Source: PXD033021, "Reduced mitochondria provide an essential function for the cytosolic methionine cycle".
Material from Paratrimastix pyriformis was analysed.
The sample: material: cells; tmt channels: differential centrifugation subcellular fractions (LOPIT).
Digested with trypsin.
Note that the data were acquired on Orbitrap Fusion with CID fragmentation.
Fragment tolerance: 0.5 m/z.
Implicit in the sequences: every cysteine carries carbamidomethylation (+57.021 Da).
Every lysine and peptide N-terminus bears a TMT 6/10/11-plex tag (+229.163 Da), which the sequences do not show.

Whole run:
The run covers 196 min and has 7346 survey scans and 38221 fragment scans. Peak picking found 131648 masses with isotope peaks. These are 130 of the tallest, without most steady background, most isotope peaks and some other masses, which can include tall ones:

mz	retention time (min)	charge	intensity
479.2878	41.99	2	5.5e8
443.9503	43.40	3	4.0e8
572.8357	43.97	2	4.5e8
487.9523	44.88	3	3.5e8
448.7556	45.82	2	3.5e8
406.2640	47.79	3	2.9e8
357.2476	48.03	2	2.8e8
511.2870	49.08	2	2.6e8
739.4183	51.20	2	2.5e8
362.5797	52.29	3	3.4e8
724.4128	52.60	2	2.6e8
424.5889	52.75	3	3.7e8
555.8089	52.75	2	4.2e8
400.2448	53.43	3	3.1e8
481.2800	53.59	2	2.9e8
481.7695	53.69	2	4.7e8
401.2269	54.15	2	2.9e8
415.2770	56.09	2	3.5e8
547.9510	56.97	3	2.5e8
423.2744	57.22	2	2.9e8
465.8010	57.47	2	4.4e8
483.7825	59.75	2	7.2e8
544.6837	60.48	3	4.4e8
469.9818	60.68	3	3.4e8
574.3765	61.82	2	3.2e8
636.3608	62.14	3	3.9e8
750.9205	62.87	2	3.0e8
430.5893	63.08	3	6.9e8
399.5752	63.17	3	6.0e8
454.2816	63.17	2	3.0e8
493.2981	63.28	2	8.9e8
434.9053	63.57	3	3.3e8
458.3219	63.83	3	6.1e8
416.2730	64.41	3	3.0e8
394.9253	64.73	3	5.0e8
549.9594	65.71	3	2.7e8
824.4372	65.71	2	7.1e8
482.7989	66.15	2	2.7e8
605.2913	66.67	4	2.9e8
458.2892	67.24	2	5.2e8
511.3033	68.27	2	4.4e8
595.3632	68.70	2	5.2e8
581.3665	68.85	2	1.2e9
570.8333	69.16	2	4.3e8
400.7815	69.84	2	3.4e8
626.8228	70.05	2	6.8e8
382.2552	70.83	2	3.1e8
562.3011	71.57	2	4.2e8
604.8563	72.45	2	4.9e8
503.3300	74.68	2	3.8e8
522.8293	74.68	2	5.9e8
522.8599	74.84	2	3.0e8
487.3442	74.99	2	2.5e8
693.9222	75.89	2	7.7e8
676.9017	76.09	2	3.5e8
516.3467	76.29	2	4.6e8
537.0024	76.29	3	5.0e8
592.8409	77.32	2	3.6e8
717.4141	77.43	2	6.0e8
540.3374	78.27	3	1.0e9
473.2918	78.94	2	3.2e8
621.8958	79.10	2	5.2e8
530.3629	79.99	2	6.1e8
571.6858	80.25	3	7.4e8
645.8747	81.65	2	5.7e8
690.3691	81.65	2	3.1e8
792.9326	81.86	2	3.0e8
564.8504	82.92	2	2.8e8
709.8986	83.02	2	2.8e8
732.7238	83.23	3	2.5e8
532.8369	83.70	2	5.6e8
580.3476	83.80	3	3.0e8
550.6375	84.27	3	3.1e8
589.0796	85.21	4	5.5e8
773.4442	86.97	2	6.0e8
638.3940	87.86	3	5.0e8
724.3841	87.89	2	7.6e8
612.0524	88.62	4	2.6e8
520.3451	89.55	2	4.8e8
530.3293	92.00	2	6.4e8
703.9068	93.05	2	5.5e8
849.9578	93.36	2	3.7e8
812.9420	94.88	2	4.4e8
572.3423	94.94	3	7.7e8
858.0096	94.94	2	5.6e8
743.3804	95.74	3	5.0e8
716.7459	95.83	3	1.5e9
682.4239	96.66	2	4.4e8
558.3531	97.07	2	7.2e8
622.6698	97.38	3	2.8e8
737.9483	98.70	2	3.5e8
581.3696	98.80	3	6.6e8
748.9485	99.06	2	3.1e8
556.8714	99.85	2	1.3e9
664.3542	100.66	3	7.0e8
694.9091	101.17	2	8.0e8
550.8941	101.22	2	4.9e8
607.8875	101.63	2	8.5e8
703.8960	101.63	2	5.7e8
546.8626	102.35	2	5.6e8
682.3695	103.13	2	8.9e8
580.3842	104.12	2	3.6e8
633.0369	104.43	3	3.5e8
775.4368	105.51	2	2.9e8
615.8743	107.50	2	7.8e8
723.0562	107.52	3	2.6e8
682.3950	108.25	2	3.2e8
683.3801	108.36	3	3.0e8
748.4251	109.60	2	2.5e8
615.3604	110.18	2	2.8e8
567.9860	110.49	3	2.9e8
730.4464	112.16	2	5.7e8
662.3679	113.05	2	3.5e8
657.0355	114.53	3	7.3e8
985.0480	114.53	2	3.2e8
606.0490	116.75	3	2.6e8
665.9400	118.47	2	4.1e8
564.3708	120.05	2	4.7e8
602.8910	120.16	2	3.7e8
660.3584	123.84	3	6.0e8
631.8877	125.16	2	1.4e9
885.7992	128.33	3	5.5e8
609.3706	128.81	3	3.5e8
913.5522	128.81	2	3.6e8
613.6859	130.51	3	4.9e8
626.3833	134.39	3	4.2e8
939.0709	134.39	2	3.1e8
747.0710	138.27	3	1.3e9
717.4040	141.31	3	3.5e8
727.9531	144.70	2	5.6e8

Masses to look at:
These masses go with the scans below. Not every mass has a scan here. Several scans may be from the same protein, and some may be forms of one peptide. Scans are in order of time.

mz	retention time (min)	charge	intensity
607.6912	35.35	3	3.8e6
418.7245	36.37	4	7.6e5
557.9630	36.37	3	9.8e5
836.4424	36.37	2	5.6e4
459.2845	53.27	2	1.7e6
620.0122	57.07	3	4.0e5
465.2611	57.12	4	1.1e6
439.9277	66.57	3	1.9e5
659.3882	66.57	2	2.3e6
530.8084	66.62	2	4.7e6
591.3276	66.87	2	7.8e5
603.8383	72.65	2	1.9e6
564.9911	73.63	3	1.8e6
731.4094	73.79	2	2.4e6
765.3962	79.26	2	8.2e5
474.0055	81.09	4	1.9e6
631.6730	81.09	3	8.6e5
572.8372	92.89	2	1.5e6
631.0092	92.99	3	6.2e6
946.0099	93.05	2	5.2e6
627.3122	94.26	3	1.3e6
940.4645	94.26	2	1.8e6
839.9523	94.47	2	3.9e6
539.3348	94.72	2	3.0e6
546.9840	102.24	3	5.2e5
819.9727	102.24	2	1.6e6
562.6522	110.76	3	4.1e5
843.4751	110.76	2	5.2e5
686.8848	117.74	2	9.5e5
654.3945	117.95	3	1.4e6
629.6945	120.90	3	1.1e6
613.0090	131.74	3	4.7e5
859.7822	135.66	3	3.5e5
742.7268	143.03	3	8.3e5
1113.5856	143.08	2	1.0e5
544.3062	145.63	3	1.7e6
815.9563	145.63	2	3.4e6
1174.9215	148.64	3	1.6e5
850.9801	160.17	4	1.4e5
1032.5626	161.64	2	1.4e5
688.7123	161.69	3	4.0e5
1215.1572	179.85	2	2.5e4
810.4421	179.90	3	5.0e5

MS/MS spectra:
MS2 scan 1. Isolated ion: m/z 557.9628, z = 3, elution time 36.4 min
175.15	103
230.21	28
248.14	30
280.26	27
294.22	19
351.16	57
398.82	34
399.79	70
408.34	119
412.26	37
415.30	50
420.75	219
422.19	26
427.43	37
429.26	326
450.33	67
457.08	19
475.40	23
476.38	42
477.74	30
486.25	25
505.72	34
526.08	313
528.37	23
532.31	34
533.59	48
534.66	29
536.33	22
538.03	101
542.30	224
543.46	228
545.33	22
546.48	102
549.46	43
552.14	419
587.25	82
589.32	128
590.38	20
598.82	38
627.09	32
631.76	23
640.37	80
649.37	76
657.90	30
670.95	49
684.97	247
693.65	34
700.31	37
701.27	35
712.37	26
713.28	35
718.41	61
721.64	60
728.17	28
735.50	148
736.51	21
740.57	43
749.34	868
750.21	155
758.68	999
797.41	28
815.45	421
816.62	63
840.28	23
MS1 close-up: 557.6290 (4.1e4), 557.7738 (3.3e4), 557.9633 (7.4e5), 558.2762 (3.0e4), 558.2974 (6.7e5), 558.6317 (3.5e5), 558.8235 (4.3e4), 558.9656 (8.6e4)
Peak assignments:
* 175.15 = y1
* 476.38 = y4
* 589.32 = y5
* 718.41 = y6
* 815.45 = y7
* 486.25 = y8 2+
* 543.46 = y9 2+
* 450.33 = b2
* 587.25 = b3
* 429.26 = b5 2+
* 542.30 = b7 2+
* 598.82 = b8 2+
* 649.37 = b9 2+
* 749.34 = b11 2+
* 408.34 = y7 2+ or y10 3+
* 552.14 = precursor-H2O 3+
* 590.38 = y5 isotope
* 816.62 = y7 isotope
Candidates:
1. GYHNRPELTAER (confidence 0.99)

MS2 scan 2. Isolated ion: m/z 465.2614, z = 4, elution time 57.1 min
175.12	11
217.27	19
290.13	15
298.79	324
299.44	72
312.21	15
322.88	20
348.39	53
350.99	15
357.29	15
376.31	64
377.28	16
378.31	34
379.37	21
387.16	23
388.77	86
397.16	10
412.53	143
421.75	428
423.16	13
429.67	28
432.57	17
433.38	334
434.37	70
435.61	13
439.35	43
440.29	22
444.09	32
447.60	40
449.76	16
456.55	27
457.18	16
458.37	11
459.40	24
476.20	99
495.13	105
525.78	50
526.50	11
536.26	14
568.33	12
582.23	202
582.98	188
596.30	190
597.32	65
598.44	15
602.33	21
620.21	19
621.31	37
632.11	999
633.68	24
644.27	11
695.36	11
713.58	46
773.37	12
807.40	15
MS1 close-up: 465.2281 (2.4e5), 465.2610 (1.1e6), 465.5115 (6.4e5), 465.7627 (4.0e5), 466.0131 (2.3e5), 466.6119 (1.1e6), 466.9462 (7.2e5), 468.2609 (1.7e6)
Peak assignments:
* 376.31 = y1
* 433.38 = y2
* 596.30 = y3
* 298.79 = y3 2+
* 525.78 = b7 2+
* 582.23 = b8 2+
* 388.77 = b8 3+
* 632.11 = b9 2+
* 421.75 = b9 3+
* 476.20 = b10 3+
* 495.13 = b11 3+
* 377.28 = y1 isotope
* 434.37 = y2 isotope
* 597.32 = y3 isotope
Candidates:
1. RDPDHEALVYGK (confidence 0.99)

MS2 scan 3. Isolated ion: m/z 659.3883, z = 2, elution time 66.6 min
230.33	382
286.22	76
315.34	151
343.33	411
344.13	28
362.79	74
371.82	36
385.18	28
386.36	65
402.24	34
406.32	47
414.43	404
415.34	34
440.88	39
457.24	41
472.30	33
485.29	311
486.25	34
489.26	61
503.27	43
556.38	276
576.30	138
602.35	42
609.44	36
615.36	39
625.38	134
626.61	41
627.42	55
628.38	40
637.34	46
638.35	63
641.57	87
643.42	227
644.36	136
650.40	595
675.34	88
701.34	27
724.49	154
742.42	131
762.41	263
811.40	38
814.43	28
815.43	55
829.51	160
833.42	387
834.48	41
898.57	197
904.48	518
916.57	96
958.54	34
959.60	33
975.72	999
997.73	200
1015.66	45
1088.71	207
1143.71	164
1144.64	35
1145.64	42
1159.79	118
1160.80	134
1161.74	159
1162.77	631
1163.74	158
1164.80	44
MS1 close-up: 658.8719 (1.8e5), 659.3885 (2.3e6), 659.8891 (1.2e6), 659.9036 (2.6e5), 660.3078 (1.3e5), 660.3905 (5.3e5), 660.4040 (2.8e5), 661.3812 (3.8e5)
Peak assignments:
* 402.24 = y3
* 489.26 = y4
* 576.30 = y5
* 675.34 = y6
* 762.41 = y7
* 833.42 = y8
* 904.48 = y9
* 975.72 = y10
* 343.33 = b1
* 414.43 = b2
* 485.29 = b3
* 556.38 = b4
* 643.42 = b5
* 742.42 = b6
* 829.51 = b7
* 916.57 = b8
* 1015.66 = b9
* 1143.71 = b10
* 286.22 = y2-NH3
* 385.18 = y3-NH3
* 472.30 = y4-NH3
* 815.43 = y8-H2O
* 958.54 = y10-NH3
* 625.38 = b5-H2O
* 724.49 = b6-H2O
* 811.40 = b7-H2O
* 898.57 = b8-H2O
* 997.73 = b9-H2O
* 315.34 = a1
* 386.36 = a2
* 650.40 = precursor-H2O 2+
* 415.34 = b2 isotope
* 486.25 = b3 isotope
* 834.48 = y8 isotope
* 1144.64 = b10 isotope
Candidates:
1. LAAASVSSVQR (confidence 0.99)

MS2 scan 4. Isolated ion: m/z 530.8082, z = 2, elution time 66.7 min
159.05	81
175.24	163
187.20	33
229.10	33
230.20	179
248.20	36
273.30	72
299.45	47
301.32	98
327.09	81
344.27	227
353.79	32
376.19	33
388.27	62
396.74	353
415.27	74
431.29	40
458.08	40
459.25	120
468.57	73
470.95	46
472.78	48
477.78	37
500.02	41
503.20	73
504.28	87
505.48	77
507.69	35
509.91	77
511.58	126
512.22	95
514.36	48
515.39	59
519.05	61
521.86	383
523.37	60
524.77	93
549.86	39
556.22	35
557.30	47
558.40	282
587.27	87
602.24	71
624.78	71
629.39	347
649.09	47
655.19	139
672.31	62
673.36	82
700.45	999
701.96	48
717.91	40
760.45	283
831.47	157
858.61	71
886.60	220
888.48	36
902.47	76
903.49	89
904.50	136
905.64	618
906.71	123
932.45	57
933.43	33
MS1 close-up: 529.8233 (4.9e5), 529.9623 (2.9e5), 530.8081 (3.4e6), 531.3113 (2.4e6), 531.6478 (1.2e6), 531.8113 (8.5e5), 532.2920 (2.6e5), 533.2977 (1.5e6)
Peak assignments:
* 175.24 = y1
* 503.20 = y4
* 602.24 = y5
* 673.36 = y6
* 760.45 = y7
* 301.32 = b1
* 388.27 = b2
* 459.25 = b3
* 558.40 = b4
* 629.39 = b5
* 700.45 = b6
* 886.60 = b7
* 344.27 = y2-NH3
* 415.27 = y3-NH3
* 273.30 = a1
* 431.29 = a3
* 521.86 = precursor-H2O 2+
* 159.05 = Imm-W
Candidates:
1. ASAVAAWR (confidence 0.99)

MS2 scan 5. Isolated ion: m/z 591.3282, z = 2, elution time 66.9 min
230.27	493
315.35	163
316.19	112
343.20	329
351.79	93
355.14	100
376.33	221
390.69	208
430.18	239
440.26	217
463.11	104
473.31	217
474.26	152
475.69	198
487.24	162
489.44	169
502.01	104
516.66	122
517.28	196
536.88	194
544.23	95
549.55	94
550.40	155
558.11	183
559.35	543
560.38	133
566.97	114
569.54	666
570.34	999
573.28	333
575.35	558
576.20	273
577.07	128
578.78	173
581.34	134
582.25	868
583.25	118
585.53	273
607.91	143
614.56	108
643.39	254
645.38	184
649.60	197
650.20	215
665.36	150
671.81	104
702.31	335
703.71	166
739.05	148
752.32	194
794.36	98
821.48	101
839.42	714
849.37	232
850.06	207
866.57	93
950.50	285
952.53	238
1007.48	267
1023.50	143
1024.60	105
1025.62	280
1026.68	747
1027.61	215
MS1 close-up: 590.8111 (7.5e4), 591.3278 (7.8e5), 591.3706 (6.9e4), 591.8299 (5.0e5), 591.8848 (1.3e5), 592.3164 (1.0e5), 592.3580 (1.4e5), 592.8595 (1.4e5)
Peak assignments:
* 665.36 = y7
* 752.32 = y8
* 839.42 = y9
* 343.20 = b1
* 430.18 = b2
* 517.28 = b3
* 645.38 = b5
* 702.31 = b6
* 849.37 = b7
* 950.50 = b8
* 1007.48 = b9
* 570.34 = b4-H2O
* 582.25 = precursor-H2O 2+
Candidates:
1. LSSAGGFTGR (confidence 0.99)

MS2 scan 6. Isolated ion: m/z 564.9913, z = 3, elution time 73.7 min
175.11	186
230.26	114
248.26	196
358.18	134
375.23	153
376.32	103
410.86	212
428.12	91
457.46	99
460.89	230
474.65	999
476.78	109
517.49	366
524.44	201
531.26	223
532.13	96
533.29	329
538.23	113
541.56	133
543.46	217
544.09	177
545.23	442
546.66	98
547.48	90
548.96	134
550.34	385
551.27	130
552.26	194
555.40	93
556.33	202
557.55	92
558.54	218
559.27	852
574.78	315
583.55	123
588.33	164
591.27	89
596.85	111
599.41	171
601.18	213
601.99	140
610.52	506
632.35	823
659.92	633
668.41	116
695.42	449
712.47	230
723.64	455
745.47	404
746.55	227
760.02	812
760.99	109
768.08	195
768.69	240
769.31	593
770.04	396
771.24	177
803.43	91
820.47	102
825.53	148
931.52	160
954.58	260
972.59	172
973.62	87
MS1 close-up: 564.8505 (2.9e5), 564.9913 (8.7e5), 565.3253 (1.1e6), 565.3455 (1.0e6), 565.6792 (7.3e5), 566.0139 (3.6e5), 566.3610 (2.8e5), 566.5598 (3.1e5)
Peak assignments:
* 175.11 = y1
* 375.23 = y3
* 545.23 = y5
* 632.35 = y6
* 745.47 = y7
* 820.47 = b5
* 410.86 = b5 2+
* 531.26 = b7 2+
* 574.78 = b8 2+
* 610.52 = b9 2+
* 659.92 = b10 2+
* 695.42 = b11 2+
* 760.02 = b12 2+
* 803.43 = b5-NH3
* 358.18 = y3-NH3 or a1
* 559.27 = precursor-H2O 3+
* 746.55 = y7 isotope
Candidates:
1. RLTYGQLSAVAER (confidence 0.99)

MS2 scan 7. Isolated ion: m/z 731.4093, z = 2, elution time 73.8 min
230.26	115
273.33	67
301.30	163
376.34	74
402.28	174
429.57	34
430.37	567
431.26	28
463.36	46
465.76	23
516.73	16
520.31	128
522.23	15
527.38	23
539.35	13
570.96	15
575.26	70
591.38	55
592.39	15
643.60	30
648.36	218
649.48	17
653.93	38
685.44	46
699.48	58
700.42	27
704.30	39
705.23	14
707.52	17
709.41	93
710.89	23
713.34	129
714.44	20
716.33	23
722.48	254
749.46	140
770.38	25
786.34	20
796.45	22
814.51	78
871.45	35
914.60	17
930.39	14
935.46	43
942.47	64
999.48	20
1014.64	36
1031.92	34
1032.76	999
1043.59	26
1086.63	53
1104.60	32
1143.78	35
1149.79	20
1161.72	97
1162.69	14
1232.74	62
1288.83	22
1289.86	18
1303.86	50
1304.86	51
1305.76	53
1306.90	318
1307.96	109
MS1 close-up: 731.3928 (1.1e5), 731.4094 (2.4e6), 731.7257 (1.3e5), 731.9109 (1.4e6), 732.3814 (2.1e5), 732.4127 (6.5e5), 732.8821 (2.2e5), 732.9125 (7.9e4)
Peak assignments:
* 376.34 = y1
* 463.36 = y2
* 520.31 = y3
* 591.38 = y4
* 648.36 = y5
* 749.46 = y6
* 935.46 = y7
* 1032.76 = y8
* 1161.72 = y9
* 301.30 = b1
* 430.37 = b2
* 527.38 = b3
* 713.34 = b4
* 814.51 = b5
* 871.45 = b6
* 942.47 = b7
* 999.48 = b8
* 1086.63 = b9
* 1014.64 = y8-H2O
* 1143.78 = y9-H2O
* 796.45 = b5-H2O
* 273.33 = a1
* 402.28 = a2
* 685.44 = a4
* 722.48 = precursor-H2O 2+
* 431.26 = b2 isotope
* 592.39 = y4 isotope
* 649.48 = y5 isotope
* 714.44 = b4 isotope
* 1162.69 = y9 isotope
Candidates:
1. AEPWTGAGSK (confidence 0.99)

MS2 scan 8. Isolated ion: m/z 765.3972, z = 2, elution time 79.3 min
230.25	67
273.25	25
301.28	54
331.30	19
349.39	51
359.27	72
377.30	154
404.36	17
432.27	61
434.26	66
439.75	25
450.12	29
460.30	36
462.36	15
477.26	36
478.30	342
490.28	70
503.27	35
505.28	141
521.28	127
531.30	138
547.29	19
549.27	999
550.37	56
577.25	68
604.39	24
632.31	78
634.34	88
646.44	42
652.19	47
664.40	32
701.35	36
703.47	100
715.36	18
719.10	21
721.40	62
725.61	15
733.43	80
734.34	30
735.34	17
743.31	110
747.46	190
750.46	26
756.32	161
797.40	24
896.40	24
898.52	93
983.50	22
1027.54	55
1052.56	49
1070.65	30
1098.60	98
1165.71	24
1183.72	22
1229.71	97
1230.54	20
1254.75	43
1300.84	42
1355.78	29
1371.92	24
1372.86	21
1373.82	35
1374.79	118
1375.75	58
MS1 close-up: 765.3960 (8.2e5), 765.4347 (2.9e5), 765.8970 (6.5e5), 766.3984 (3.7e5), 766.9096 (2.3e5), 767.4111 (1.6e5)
Peak assignments:
* 460.30 = y4
* 547.29 = y5
* 634.34 = y6
* 797.40 = y7
* 898.52 = y8
* 1027.54 = y9
* 1098.60 = y10
* 1229.71 = y11
* 301.28 = b1
* 432.27 = b2
* 503.27 = b3
* 632.31 = b4
* 733.43 = b5
* 896.40 = b6
* 983.50 = b7
* 1070.65 = b8
* 1183.72 = b9
* 1254.75 = b10
* 1355.78 = b11
* 505.28 = y9-H2O 2+
* 715.36 = b5-H2O
* 1052.56 = b8-H2O
* 1165.71 = b9-H2O
* 273.25 = a1
* 404.36 = a2
* 604.39 = a4
* 756.32 = precursor-H2O 2+
* 734.34 = b5 isotope
* 1230.54 = y11 isotope
Candidates:
1. AMAETYSSLATR (confidence 0.99)

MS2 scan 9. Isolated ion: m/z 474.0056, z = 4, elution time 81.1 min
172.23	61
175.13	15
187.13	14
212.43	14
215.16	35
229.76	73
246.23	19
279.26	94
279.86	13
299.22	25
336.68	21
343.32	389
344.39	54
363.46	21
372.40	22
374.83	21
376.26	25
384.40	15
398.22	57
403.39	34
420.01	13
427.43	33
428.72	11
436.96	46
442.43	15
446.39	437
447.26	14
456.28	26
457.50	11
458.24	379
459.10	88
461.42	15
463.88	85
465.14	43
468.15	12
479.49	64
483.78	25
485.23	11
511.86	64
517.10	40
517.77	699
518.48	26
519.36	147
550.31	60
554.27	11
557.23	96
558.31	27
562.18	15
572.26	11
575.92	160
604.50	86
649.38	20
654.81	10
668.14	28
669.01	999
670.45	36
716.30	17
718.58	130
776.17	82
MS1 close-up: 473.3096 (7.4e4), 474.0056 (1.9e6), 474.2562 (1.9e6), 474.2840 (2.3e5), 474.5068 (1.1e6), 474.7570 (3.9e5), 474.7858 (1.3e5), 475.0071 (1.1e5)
Peak assignments:
* 343.32 = y3
* 172.23 = y3 2+
* 458.24 = y4
* 557.23 = y5
* 279.26 = y5 2+
* 372.40 = y7 2+
* 483.78 = b6 2+
* 519.36 = b7 2+
* 575.92 = b8 2+
* 604.50 = b9 2+
* 669.01 = b10 2+
* 446.39 = b10 3+
* 718.58 = b11 2+
* 776.17 = b12 2+
* 517.77 = b12 3+
* 459.10 = y4 isotope
* 558.31 = y5 isotope
Candidates:
1. FMAHHLALGEVDPAR (confidence 0.99)

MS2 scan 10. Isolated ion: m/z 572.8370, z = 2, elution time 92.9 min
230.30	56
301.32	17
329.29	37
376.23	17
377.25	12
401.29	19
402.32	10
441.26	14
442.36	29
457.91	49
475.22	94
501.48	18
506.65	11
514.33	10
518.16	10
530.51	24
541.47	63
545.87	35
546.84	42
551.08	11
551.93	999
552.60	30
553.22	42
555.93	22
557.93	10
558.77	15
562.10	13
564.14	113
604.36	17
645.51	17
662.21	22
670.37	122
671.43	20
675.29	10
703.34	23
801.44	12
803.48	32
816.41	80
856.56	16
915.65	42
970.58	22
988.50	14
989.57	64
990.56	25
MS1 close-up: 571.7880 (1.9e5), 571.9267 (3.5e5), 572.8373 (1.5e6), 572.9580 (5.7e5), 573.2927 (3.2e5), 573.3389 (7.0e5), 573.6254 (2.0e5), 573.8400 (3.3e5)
Peak assignments:
* 475.22 = y3
* 703.34 = y5
* 816.41 = y6
* 329.29 = b1
* 442.36 = b2
* 541.47 = b3
* 670.37 = b4
* 856.56 = b5
* 970.58 = b6
* 564.14 = precursor-H2O 2+
* 671.43 = b4 isotope
Candidates:
1. VLVEWNR (confidence 0.99)

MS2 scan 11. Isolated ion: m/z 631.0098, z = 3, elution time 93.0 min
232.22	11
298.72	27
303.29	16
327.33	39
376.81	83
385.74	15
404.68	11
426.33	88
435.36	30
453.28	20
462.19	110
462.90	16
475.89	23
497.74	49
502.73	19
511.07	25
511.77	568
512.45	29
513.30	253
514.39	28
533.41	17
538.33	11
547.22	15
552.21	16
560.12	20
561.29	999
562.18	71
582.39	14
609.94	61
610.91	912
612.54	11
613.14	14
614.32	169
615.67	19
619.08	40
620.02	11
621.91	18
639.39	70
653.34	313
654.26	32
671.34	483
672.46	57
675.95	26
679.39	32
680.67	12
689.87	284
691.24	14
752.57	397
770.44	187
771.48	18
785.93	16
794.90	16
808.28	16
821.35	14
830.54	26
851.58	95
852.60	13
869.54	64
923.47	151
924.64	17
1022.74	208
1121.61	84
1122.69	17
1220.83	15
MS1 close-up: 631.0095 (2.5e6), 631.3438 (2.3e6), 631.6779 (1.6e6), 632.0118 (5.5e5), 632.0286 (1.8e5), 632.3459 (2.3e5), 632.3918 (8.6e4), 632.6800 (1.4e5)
Peak assignments:
* 513.30 = y5
* 614.32 = y6
* 671.34 = y7
* 770.44 = y8
* 869.54 = y9
* 435.36 = y9 2+
* 679.39 = b4
* 923.47 = b6
* 462.19 = b6 2+
* 511.77 = b7 2+
* 1121.61 = b8
* 561.29 = b8 2+
* 610.91 = b9 2+
* 639.39 = b10 2+
* 689.87 = b11 2+
* 830.54 = b14 2+
* 653.34 = y7-H2O
* 376.81 = y8-H2O 2+
* 851.58 = y9-H2O
* 426.33 = y9-H2O 2+
* 475.89 = y10-H2O 2+
* 514.39 = y5 isotope
* 654.26 = y7-H2O isotope
* 672.46 = y7 isotope
* 771.48 = y8 isotope
* 852.60 = y9-H2O isotope
* 924.64 = b6 isotope
* 1122.69 = b8 isotope
Candidates:
1. YTGQEDVVVGTPIAGR (confidence 0.99)

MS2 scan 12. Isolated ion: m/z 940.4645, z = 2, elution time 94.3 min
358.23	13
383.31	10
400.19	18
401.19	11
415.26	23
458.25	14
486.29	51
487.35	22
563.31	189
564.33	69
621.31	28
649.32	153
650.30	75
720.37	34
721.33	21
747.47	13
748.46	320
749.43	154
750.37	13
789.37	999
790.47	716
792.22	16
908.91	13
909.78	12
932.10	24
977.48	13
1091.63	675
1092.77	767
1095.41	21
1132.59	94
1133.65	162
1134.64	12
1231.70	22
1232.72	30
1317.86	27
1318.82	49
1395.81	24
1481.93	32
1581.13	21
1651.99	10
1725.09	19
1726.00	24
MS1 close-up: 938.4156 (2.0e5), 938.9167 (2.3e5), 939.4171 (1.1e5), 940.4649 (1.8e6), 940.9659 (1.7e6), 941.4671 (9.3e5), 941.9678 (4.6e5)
Peak assignments:
* 400.19 = y4
* 563.31 = y5
* 789.37 = y7
* 1132.59 = y10
* 1231.70 = y11
* 358.23 = b2
* 415.26 = b3
* 486.29 = b4
* 649.32 = b5
* 748.46 = b6
* 1091.63 = b9
* 1317.86 = b11
* 621.31 = a5
* 720.37 = a6
* 487.35 = b4 isotope
* 564.33 = y5 isotope
* 650.30 = b5 isotope
* 749.43 = b6 isotope
Candidates:
1. AGGAYVPMDPEYPAGR (confidence 0.99)

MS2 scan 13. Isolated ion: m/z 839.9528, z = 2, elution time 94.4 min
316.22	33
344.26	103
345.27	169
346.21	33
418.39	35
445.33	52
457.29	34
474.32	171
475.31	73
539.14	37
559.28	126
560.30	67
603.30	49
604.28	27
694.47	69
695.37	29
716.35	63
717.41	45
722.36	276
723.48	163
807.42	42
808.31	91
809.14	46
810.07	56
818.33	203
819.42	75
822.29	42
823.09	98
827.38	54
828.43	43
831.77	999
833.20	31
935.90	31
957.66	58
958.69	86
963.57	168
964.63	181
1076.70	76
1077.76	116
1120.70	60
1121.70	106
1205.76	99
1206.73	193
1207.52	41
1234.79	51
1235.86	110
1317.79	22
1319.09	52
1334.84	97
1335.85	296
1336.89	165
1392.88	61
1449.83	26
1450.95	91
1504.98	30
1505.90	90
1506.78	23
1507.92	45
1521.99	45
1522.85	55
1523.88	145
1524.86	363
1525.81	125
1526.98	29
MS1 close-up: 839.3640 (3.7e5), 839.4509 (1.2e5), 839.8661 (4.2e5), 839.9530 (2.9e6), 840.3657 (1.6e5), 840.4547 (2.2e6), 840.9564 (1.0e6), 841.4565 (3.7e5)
Peak assignments:
* 345.27 = y3
* 474.32 = y4
* 603.30 = y5
* 716.35 = y6
* 957.66 = y8
* 1120.70 = y9
* 1234.79 = y10
* 1335.85 = y11
* 344.26 = b1
* 445.33 = b2
* 559.28 = b3
* 722.36 = b4
* 963.57 = b6
* 1076.70 = b7
* 1205.76 = b8
* 1334.84 = b9
* 1504.98 = b11
* 457.29 = y4-NH3
* 827.38 = y7-NH3
* 818.33 = b5-NH3
* 316.22 = a1
* 694.47 = a4
* 807.42 = a5
* 475.31 = y4 isotope
* 723.48 = b4 isotope
* 819.42 = b5-NH3 isotope
* 1336.89 = y11 isotope
Candidates:
1. NTNYIQLEEGLR (confidence 0.99)

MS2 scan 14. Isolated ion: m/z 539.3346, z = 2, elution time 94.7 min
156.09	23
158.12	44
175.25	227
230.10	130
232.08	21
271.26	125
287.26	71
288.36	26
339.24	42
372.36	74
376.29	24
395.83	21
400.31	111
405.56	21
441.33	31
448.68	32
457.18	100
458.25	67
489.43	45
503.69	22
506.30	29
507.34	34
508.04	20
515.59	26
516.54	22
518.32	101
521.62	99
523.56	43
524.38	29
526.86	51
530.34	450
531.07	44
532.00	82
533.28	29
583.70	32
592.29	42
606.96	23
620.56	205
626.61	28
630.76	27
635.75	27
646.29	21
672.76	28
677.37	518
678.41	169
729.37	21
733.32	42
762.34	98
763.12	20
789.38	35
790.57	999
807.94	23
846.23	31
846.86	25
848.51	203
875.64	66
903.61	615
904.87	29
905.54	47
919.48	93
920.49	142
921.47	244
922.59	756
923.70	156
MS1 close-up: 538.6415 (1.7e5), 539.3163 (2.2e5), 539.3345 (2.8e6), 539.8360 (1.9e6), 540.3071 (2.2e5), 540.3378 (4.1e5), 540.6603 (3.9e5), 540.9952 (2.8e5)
Peak assignments:
* 175.25 = y1
* 230.10 = y4 2+
* 287.26 = b1
* 400.31 = b2
* 457.18 = b3
* 620.56 = b4
* 677.37 = b5
* 790.57 = b6
* 903.61 = b7
* 158.12 = y1-NH3
* 271.26 = y2-NH3
* 441.33 = y4-NH3
* 372.36 = a2
* 875.64 = a7
* 530.34 = precursor-H2O 2+
Candidates:
1. GLGYGILR (confidence 0.50)
2. GLGYGLLR (confidence 0.50)
The I/L forms fit the peaks equally well.

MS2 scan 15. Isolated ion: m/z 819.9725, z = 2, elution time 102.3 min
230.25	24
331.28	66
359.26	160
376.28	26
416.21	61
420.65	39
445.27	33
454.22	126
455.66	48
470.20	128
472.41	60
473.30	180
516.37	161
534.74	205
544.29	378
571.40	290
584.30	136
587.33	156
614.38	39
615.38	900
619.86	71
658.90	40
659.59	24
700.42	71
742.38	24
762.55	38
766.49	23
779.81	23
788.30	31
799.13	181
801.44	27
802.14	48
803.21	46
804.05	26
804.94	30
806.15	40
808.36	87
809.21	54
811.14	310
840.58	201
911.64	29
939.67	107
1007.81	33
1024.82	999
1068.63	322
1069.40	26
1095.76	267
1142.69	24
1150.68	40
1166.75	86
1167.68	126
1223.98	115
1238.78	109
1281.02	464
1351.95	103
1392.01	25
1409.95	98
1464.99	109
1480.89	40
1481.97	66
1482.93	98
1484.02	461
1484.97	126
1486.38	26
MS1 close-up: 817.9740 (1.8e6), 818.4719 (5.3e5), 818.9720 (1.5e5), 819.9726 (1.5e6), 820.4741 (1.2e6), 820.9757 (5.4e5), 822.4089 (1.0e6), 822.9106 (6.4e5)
Peak assignments:
* 472.41 = y4
* 571.40 = y5
* 700.42 = y6
* 1024.82 = y9
* 1095.76 = y10
* 1166.75 = y11
* 584.30 = y11 2+
* 1223.98 = y12
* 1281.02 = y13
* 359.26 = b1
* 416.21 = b2
* 473.30 = b3
* 544.29 = b4
* 615.38 = b5
* 840.58 = b7
* 939.67 = b8
* 1068.63 = b9
* 1167.68 = b10
* 1238.78 = b11
* 1351.95 = b12
* 1464.99 = b13
* 454.22 = y4-H2O
* 1007.81 = y9-NH3
* 1150.68 = b10-NH3
* 331.28 = a1
* 445.27 = a3
* 516.37 = a4
* 587.33 = a5
* 911.64 = a8
* 811.14 = precursor-H2O 2+
Candidates:
1. EGGAAPQVEVALLR (confidence 0.99)

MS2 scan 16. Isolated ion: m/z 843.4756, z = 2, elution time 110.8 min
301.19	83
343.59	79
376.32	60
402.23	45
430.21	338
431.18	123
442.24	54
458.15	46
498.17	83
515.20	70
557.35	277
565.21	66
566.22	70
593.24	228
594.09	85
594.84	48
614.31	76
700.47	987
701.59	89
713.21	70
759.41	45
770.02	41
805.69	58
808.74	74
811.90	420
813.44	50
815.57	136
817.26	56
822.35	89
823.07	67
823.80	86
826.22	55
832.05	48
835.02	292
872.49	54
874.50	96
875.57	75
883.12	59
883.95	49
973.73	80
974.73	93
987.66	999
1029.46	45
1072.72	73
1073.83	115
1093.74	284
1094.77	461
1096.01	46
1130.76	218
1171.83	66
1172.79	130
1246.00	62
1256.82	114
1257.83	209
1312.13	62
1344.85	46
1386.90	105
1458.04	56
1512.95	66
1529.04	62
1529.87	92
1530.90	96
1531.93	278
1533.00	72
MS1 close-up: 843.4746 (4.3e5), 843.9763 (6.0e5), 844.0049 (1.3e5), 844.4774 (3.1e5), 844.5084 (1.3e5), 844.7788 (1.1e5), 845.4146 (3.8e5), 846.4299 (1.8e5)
Peak assignments:
* 458.15 = y4
* 515.20 = y5
* 614.31 = y6
* 713.21 = y7
* 442.24 = y9 2+
* 1093.74 = y11
* 1256.82 = y12
* 301.19 = b1
* 430.21 = b2
* 593.24 = b3
* 874.50 = b6
* 973.73 = b7
* 1072.72 = b8
* 1171.83 = b9
* 498.17 = y5-NH3
* 402.23 = a2
* 565.21 = a3
* 431.18 = b2 isotope
* 594.09 = b3 isotope
Candidates:
1. AEYPLAVVVGPGER (confidence 0.99)

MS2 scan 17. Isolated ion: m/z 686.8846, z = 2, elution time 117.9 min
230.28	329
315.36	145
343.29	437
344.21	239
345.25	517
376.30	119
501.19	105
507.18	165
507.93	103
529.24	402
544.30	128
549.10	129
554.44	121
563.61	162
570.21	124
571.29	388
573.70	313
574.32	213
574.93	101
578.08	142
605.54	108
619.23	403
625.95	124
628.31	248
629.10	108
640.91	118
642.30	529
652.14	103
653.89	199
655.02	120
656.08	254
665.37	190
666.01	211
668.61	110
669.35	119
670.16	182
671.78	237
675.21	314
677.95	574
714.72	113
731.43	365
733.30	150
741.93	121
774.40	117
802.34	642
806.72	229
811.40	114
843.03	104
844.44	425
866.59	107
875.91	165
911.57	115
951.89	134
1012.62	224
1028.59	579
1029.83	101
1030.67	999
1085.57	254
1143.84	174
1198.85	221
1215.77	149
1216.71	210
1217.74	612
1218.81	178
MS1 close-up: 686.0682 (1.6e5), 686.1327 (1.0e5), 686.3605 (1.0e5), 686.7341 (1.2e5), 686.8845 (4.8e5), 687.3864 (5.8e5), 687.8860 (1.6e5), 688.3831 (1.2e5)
Peak assignments:
* 345.25 = y3
* 571.29 = y5
* 731.43 = y6
* 844.44 = y7
* 1030.67 = y8
* 343.29 = b1
* 529.24 = b2
* 642.30 = b3
* 802.34 = b4
* 1028.59 = b6
* 1085.57 = b7
* 1198.85 = b8
* 315.36 = a1
* 501.19 = a2
* 677.95 = precursor-H2O 2+
Candidates:
1. LWLCPEGLR (confidence 0.99)

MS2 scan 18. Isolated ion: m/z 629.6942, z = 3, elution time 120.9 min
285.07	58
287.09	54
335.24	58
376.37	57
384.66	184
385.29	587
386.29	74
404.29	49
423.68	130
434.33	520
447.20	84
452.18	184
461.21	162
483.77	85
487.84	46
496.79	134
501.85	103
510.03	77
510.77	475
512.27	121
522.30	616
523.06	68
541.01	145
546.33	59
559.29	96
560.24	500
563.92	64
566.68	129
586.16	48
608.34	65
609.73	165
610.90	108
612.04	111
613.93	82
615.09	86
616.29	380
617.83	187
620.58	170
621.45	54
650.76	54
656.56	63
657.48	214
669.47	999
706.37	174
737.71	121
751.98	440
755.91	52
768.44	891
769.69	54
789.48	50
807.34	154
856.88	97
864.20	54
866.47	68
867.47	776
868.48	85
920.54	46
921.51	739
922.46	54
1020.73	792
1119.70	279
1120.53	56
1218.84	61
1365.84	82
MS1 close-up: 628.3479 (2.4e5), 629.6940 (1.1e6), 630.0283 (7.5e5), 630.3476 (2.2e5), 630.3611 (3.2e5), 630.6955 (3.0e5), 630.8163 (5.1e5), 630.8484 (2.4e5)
Peak assignments:
* 385.29 = y3
* 522.30 = y4
* 669.47 = y5
* 335.24 = y5 2+
* 768.44 = y6
* 384.66 = y6 2+
* 867.47 = y7
* 434.33 = y7 2+
* 483.77 = y8 2+
* 512.27 = y9 2+
* 541.01 = y10 2+
* 559.29 = b3
* 706.37 = b4
* 807.34 = b5
* 921.51 = b7
* 461.21 = b7 2+
* 510.77 = b8 2+
* 1119.70 = b9
* 560.24 = b9 2+
* 1218.84 = b10
* 609.73 = b10 2+
* 1365.84 = b11
* 751.98 = b12 2+
* 856.88 = b14 2+
* 789.48 = b5-H2O
* 452.18 = b7-H2O 2+
* 501.85 = b8-H2O 2+
* 386.29 = y3 isotope
* 868.48 = y7 isotope
* 922.46 = b7 isotope
* 1120.53 = b9 isotope
Candidates:
1. LSEFTGGVVVFHPLR (confidence 0.99)

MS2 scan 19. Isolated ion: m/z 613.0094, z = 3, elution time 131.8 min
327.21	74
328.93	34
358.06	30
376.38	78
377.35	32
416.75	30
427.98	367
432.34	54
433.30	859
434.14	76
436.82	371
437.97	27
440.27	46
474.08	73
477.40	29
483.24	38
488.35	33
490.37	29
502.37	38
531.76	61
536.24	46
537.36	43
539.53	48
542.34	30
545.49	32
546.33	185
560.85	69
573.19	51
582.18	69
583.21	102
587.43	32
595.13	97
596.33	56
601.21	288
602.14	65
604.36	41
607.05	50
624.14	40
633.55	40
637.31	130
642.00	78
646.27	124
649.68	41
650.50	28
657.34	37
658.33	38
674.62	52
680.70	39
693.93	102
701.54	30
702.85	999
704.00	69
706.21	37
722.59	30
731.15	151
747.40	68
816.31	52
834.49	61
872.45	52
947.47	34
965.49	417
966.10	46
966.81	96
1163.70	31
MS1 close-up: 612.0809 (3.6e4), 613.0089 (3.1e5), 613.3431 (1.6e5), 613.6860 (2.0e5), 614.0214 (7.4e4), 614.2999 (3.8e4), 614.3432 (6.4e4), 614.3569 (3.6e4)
Peak assignments:
* 376.38 = y1
* 433.30 = y2
* 872.45 = y6
* 436.82 = y6 2+
* 502.37 = y7 2+
* 747.40 = b4
* 834.49 = b5
* 965.49 = b6
* 483.24 = b6 2+
* 531.76 = b7 2+
* 1163.70 = b8
* 646.27 = b9 2+
* 702.85 = b10 2+
* 731.15 = b11 2+
* 427.98 = y6-H2O 2+
* 947.47 = b6-H2O
* 637.31 = b9-H2O 2+
* 693.93 = b10-H2O 2+
* 434.14 = y2 isotope
Candidates:
1. ISWMSMPTQLGK (confidence 0.99)

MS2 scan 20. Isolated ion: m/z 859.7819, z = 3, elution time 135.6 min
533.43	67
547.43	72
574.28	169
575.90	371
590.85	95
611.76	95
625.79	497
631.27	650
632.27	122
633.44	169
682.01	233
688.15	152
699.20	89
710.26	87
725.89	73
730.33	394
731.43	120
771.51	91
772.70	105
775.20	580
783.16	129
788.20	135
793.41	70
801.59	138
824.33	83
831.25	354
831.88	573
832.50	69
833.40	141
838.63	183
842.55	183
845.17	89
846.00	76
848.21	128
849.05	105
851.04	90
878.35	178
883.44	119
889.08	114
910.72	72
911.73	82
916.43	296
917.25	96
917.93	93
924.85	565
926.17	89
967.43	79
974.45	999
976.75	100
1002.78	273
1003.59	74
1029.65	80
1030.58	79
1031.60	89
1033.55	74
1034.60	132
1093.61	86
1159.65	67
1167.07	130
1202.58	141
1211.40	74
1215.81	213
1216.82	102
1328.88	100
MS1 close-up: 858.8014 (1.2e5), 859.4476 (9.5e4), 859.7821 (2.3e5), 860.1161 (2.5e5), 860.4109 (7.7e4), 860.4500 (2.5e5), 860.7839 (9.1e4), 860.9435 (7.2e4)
Peak assignments:
* 574.28 = y6
* 631.27 = y7
* 730.33 = y8
* 916.43 = y9
* 1029.65 = y10
* 848.21 = y17 2+
* 976.75 = y19 2+
* 883.44 = b5
* 1093.61 = b7
* 547.43 = b7 2+
* 575.90 = b8 2+
* 625.79 = b9 2+
* 682.01 = b10 2+
* 710.26 = b11 2+
* 775.20 = b12 2+
* 831.88 = b13 2+
* 924.85 = b14 2+
* 974.45 = b15 2+
* 1002.78 = b16 2+
* 1167.07 = b20 2+
* 1202.58 = b21 2+
* 967.43 = y19-H2O 2+
* 632.27 = y7 isotope
* 731.43 = y8 isotope
* 917.25 = y9 isotope
Candidates:
1. HMQPCPIGVLGELWVGGDGVAR (confidence 0.99)

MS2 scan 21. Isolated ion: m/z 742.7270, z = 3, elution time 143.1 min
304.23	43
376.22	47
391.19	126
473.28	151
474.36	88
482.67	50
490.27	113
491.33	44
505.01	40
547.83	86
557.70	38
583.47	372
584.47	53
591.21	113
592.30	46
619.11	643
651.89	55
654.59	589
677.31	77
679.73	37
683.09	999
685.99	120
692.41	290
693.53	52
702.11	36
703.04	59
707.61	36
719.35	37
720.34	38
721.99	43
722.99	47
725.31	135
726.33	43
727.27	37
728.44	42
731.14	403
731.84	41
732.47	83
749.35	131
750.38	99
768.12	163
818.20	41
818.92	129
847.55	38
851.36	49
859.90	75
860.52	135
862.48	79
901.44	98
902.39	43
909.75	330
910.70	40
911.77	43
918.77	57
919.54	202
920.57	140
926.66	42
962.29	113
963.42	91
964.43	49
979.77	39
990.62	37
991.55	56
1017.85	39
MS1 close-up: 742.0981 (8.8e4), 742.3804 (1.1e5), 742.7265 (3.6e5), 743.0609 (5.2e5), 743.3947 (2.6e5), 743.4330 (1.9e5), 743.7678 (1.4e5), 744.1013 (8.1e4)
Peak assignments:
* 304.23 = y2
* 391.19 = y3
* 490.27 = y4
* 591.21 = y5
* 692.41 = y6
* 749.35 = y7
* 862.48 = y8
* 919.54 = y9
* 990.62 = y10
* 547.83 = b8 2+
* 583.47 = b9 2+
* 619.11 = b10 2+
* 654.59 = b11 2+
* 683.09 = b12 2+
* 768.12 = b14 2+
* 818.92 = b15 2+
* 962.29 = b18 2+
* 473.28 = y4-NH3
* 732.47 = y7-NH3
* 901.44 = y9-H2O
* 909.75 = b17-H2O 2+
* 491.33 = y4 isotope
* 592.30 = y5 isotope
* 693.53 = y6 isotope
* 902.39 = y9-H2O isotope
* 920.57 = y9 isotope
Candidates:
1. TVFTDLGMAAAGIGTTVSER (confidence 0.99)

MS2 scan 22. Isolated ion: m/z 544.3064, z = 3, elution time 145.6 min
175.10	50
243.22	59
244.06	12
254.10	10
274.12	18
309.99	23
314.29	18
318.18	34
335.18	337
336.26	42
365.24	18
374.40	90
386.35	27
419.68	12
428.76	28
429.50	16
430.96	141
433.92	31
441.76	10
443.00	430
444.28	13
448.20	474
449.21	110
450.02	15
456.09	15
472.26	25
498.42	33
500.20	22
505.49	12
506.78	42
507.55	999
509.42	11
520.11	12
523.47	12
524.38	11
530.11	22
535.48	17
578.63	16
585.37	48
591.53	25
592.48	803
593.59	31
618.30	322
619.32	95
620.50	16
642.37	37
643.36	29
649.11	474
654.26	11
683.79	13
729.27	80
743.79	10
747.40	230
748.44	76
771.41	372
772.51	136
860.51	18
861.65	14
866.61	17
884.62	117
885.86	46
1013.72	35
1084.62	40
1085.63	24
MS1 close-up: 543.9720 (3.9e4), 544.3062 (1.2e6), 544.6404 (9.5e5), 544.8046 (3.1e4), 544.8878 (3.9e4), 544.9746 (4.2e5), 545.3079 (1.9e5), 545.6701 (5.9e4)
Peak assignments:
* 175.10 = y1
* 335.18 = y2
* 448.20 = y3
* 618.30 = y5
* 747.40 = y6
* 374.40 = y6 2+
* 430.96 = y7 2+
* 472.26 = b2
* 585.37 = b3
* 642.37 = b4
* 771.41 = b5
* 884.62 = b6
* 443.00 = b6 2+
* 507.55 = b7 2+
* 1084.62 = b8
* 592.48 = b9 2+
* 649.11 = b10 2+
* 318.18 = y2-NH3
* 433.92 = b6-H2O 2+
* 498.42 = b7-H2O 2+
* 449.21 = y3 isotope
* 619.32 = y5 isotope
* 748.44 = y6 isotope
* 772.51 = b5 isotope
* 1085.63 = b8 isotope
Candidates:
1. IELGEIEAVLCR (confidence 0.99)

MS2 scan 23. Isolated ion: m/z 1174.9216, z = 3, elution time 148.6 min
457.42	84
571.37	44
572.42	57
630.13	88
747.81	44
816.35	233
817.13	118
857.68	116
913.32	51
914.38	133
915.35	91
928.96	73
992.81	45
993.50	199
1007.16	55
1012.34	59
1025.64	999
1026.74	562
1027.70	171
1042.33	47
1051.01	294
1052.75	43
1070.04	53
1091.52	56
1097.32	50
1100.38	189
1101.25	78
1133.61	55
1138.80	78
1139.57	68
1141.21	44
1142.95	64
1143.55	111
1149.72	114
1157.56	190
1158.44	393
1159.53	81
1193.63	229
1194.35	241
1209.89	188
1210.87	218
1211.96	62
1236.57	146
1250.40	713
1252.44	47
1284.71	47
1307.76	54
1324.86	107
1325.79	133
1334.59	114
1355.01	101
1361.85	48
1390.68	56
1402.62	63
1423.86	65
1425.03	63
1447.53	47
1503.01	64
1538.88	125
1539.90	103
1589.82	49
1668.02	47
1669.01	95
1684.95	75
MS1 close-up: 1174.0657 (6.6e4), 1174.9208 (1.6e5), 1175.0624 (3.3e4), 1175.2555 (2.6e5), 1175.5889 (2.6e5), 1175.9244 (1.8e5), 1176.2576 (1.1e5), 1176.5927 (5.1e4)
Peak assignments:
* 857.68 = y8
* 1025.64 = y10
* 1138.80 = y11
* 1209.89 = y12
* 1324.86 = y13
* 1423.86 = y14
* 1538.88 = y15
* 1668.02 = y16
* 457.42 = b2
* 571.37 = b3
* 816.35 = b5
* 1100.38 = b17 2+
* 1157.56 = b18 2+
* 1390.68 = b24 2+
* 1447.53 = b25 2+
* 1307.76 = y13-NH3
* 1284.71 = b9-NH3
* 1425.03 = y14 isotope
* 1539.90 = y15 isotope
Candidates:
1. NLNMNPIFQVTCGHEDVDALPAGGLPWATR (confidence 0.99)

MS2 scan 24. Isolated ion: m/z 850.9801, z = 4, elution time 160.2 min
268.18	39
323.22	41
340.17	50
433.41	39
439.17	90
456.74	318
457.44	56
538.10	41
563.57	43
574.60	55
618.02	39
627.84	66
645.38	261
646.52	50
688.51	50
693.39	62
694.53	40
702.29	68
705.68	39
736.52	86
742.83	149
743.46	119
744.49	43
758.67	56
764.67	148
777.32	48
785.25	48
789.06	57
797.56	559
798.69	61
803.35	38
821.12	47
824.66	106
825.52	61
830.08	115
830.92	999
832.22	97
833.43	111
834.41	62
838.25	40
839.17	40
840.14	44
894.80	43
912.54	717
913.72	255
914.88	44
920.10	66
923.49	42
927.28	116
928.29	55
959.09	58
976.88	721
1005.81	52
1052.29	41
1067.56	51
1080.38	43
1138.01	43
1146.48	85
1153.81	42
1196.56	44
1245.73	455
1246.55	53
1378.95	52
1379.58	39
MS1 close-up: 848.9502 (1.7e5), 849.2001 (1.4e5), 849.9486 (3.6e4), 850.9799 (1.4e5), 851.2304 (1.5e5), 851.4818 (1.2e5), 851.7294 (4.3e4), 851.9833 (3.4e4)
Peak assignments:
* 433.41 = y2
* 645.38 = y4
* 323.22 = y4 2+
* 702.29 = y5
* 912.54 = y7
* 456.74 = y7 2+
* 959.09 = y17 2+
* 923.49 = b7
* 627.84 = b10 2+
* 693.39 = b11 2+
* 742.83 = b12 2+
* 927.28 = b16 2+
* 976.88 = b17 2+
* 1146.48 = b20 2+
* 1378.95 = b25 2+
* 797.56 = y6-H2O
* 340.17 = b2-H2O
* 646.52 = y4 isotope
* 798.69 = y6-H2O isotope
* 913.72 = y7 isotope
Candidates:
1. AGLSHDLPAYMVPSAIVPIEVVPLGPN(deam)GK (confidence 0.85)

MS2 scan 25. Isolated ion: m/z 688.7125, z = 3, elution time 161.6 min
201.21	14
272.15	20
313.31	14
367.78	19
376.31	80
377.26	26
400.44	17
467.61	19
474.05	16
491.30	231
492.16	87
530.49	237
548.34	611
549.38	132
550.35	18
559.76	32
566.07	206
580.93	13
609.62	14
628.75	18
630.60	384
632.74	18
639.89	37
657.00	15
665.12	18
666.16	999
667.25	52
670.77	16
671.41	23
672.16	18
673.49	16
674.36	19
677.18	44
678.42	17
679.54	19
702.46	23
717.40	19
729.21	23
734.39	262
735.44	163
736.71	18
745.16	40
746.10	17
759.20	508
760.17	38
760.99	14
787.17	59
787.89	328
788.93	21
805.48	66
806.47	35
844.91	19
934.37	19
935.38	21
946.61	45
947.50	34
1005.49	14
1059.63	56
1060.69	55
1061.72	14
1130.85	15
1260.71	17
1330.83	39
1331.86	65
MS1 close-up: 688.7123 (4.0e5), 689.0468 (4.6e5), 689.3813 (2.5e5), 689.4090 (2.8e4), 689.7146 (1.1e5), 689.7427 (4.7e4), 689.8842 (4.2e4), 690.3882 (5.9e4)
Peak assignments:
* 376.31 = y1
* 491.30 = y2
* 548.34 = y3
* 734.39 = y4
* 805.48 = y5
* 559.76 = y8 2+
* 787.89 = y12 2+
* 702.46 = b4
* 946.61 = b6
* 1059.63 = b7
* 530.49 = b7 2+
* 566.07 = b8 2+
* 630.60 = b9 2+
* 1330.83 = b10
* 666.16 = b10 2+
* 759.20 = b11 2+
* 492.16 = y2 isotope
* 549.38 = y3 isotope
* 735.44 = y4 isotope
* 806.47 = y5 isotope
* 947.50 = b6 isotope
Candidates:
1. FLPDPFIAEAWGDK (confidence 0.99)

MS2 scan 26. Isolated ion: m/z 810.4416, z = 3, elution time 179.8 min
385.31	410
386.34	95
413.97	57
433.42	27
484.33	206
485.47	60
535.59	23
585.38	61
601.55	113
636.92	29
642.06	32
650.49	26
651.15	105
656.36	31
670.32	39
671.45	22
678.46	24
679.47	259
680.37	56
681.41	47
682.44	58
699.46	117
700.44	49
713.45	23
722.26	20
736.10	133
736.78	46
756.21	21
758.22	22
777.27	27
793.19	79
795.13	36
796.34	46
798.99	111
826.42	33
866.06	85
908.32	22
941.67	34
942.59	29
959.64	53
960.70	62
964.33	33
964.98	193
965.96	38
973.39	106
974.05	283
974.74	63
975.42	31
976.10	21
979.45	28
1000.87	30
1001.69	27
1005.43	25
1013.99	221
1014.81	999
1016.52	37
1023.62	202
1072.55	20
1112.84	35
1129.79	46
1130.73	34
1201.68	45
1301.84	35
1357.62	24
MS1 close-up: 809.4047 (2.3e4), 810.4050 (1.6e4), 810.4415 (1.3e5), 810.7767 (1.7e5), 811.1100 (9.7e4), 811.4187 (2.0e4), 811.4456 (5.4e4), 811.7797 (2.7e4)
Peak assignments:
* 385.31 = y3
* 484.33 = y4
* 585.38 = y5
* 699.46 = y6
* 959.64 = y8
* 1072.55 = y9
* 1129.79 = y10
* 656.36 = b5
* 713.45 = b6
* 826.42 = b7
* 1201.68 = b10
* 601.55 = b10 2+
* 651.15 = b11 2+
* 1357.62 = b12
* 679.47 = b12 2+
* 736.10 = b13 2+
* 866.06 = b15 2+
* 973.39 = b17 2+
* 682.44 = y6-NH3
* 941.67 = y8-H2O
* 1013.99 = b18-H2O 2+
* 964.98 = b17-H2O 2+ or b17-NH3 2+
* 386.34 = y3 isotope
* 485.47 = y4 isotope
* 700.44 = y6 isotope
* 1130.73 = y10 isotope
Candidates:
1. GSGPQGIEDMVGLFINTVPLR (confidence 0.99)

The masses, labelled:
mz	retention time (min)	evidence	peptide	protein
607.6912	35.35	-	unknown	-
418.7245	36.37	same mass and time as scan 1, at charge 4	GYHNRPELTAER	Linear gramicidin synthase subunit C (A0ABQ8UQN4)
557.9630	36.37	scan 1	GYHNRPELTAER	Linear gramicidin synthase subunit C (A0ABQ8UQN4)
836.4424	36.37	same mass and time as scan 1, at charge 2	GYHNRPELTAER	Linear gramicidin synthase subunit C (A0ABQ8UQN4)
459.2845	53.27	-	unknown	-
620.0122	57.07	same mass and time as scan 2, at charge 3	RDPDHEALVYGK	Linear gramicidin synthase subunit C (A0ABQ8UQN4)
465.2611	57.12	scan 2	RDPDHEALVYGK	Linear gramicidin synthase subunit C (A0ABQ8UQN4)
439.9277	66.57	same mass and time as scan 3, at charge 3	LAAASVSSVQR	Linear gramicidin synthase subunit C (A0ABQ8UQN4)
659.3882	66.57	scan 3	LAAASVSSVQR	Linear gramicidin synthase subunit C (A0ABQ8UQN4)
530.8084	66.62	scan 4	ASAVAAWR	Linear gramicidin synthase subunit C (A0ABQ8UQN4)
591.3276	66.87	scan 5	LSSAGGFTGR	Linear gramicidin synthase subunit C (A0ABQ8UQN4)
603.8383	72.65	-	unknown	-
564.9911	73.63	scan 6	RLTYGQLSAVAER	Linear gramicidin synthase subunit C (A0ABQ8UQN4)
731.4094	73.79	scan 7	AEPWTGAGSK	Linear gramicidin synthase subunit C (A0ABQ8UQN4)
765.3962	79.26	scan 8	AMAETYSSLATR	Linear gramicidin synthase subunit C (A0ABQ8UQN4)
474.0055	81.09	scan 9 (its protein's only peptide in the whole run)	FMAHHLALGEVDPAR	Uncharacterized protein (A0ABQ8UAN3) (rests on one peptide)
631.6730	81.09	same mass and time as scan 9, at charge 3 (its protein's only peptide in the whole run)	FMAHHLALGEVDPAR	Uncharacterized protein (A0ABQ8UAN3) (rests on one peptide)
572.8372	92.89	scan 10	VLVEWNR	Linear gramicidin synthase subunit C (A0ABQ8UQN4)
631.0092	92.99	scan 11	YTGQEDVVVGTPIAGR	Linear gramicidin synthase subunit C (A0ABQ8UQN4)
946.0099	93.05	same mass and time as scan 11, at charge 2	YTGQEDVVVGTPIAGR	Linear gramicidin synthase subunit C (A0ABQ8UQN4)
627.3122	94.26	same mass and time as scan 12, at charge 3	AGGAYVPMDPEYPAGR	Linear gramicidin synthase subunit C (A0ABQ8UQN4)
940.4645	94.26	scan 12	AGGAYVPMDPEYPAGR	Linear gramicidin synthase subunit C (A0ABQ8UQN4)
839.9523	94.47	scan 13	NTNYIQLEEGLR	Linear gramicidin synthase subunit C (A0ABQ8UQN4)
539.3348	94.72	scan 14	GLGYGILR (I or L uncertain)	Linear gramicidin synthase subunit C (A0ABQ8UQN4)
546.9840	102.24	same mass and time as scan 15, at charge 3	EGGAAPQVEVALLR	Linear gramicidin synthase subunit C (A0ABQ8UQN4)
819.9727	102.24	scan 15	EGGAAPQVEVALLR	Linear gramicidin synthase subunit C (A0ABQ8UQN4)
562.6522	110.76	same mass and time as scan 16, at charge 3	AEYPLAVVVGPGER	Linear gramicidin synthase subunit C (A0ABQ8UQN4)
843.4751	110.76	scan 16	AEYPLAVVVGPGER	Linear gramicidin synthase subunit C (A0ABQ8UQN4)
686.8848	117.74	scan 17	LWLCPEGLR	Linear gramicidin synthase subunit C (A0ABQ8UQN4)
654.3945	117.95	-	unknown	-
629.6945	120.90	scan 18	LSEFTGGVVVFHPLR	Linear gramicidin synthase subunit C (A0ABQ8UQN4)
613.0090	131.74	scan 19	ISWMSMPTQLGK	Linear gramicidin synthase subunit C (A0ABQ8UQN4)
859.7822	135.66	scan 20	HMQPCPIGVLGELWVGGDGVAR	Linear gramicidin synthase subunit C (A0ABQ8UQN4)
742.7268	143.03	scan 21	TVFTDLGMAAAGIGTTVSER	Linear gramicidin synthase subunit C (A0ABQ8UQN4)
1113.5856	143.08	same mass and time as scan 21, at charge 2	TVFTDLGMAAAGIGTTVSER	Linear gramicidin synthase subunit C (A0ABQ8UQN4)
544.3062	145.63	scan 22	IELGEIEAVLCR	Linear gramicidin synthase subunit C (A0ABQ8UQN4)
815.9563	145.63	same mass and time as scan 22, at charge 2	IELGEIEAVLCR	Linear gramicidin synthase subunit C (A0ABQ8UQN4)
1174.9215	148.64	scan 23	NLNMNPIFQVTCGHEDVDALPAGGLPWATR	Linear gramicidin synthase subunit C (A0ABQ8UQN4)
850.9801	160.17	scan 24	AGLSHDLPAYMVPSAIVPIEVVPLGPN(deam)GK	Linear gramicidin synthase subunit C (A0ABQ8UQN4)
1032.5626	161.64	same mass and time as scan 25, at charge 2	FLPDPFIAEAWGDK	Linear gramicidin synthase subunit C (A0ABQ8UQN4)
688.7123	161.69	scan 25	FLPDPFIAEAWGDK	Linear gramicidin synthase subunit C (A0ABQ8UQN4)
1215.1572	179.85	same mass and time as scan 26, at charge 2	GSGPQGIEDMVGLFINTVPLR	Linear gramicidin synthase subunit C (A0ABQ8UQN4)
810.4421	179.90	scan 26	GSGPQGIEDMVGLFINTVPLR	Linear gramicidin synthase subunit C (A0ABQ8UQN4)

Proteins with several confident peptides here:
- Scans 1, 2, 3, 4, 5, 6, 7, 8, 10, 11, 12, 13, 14, 15, 16, 17, 18, 19, 20, 21, 22, 23, 24, 25 and 26: 25 peptides of Linear gramicidin synthase subunit C (PAPYR_2616, A0ABQ8UQN4). These scans cover residues 264-272, 654-661, 692-704, 1313-1328, 1390-1419, 1584-1599, 1622-1631, 1947-1958, 2553-2560, 3000-3020, 4196-4207, 4691-4704, 5459-5469, 5865-5879, 6558-6569, 6927-6952, 7313-7319, 7573-7584, 7669-7690, 8164-8173, 8532-8551, 9055-9068, 9662-9690 and 10661-10672 of its 11905 residues.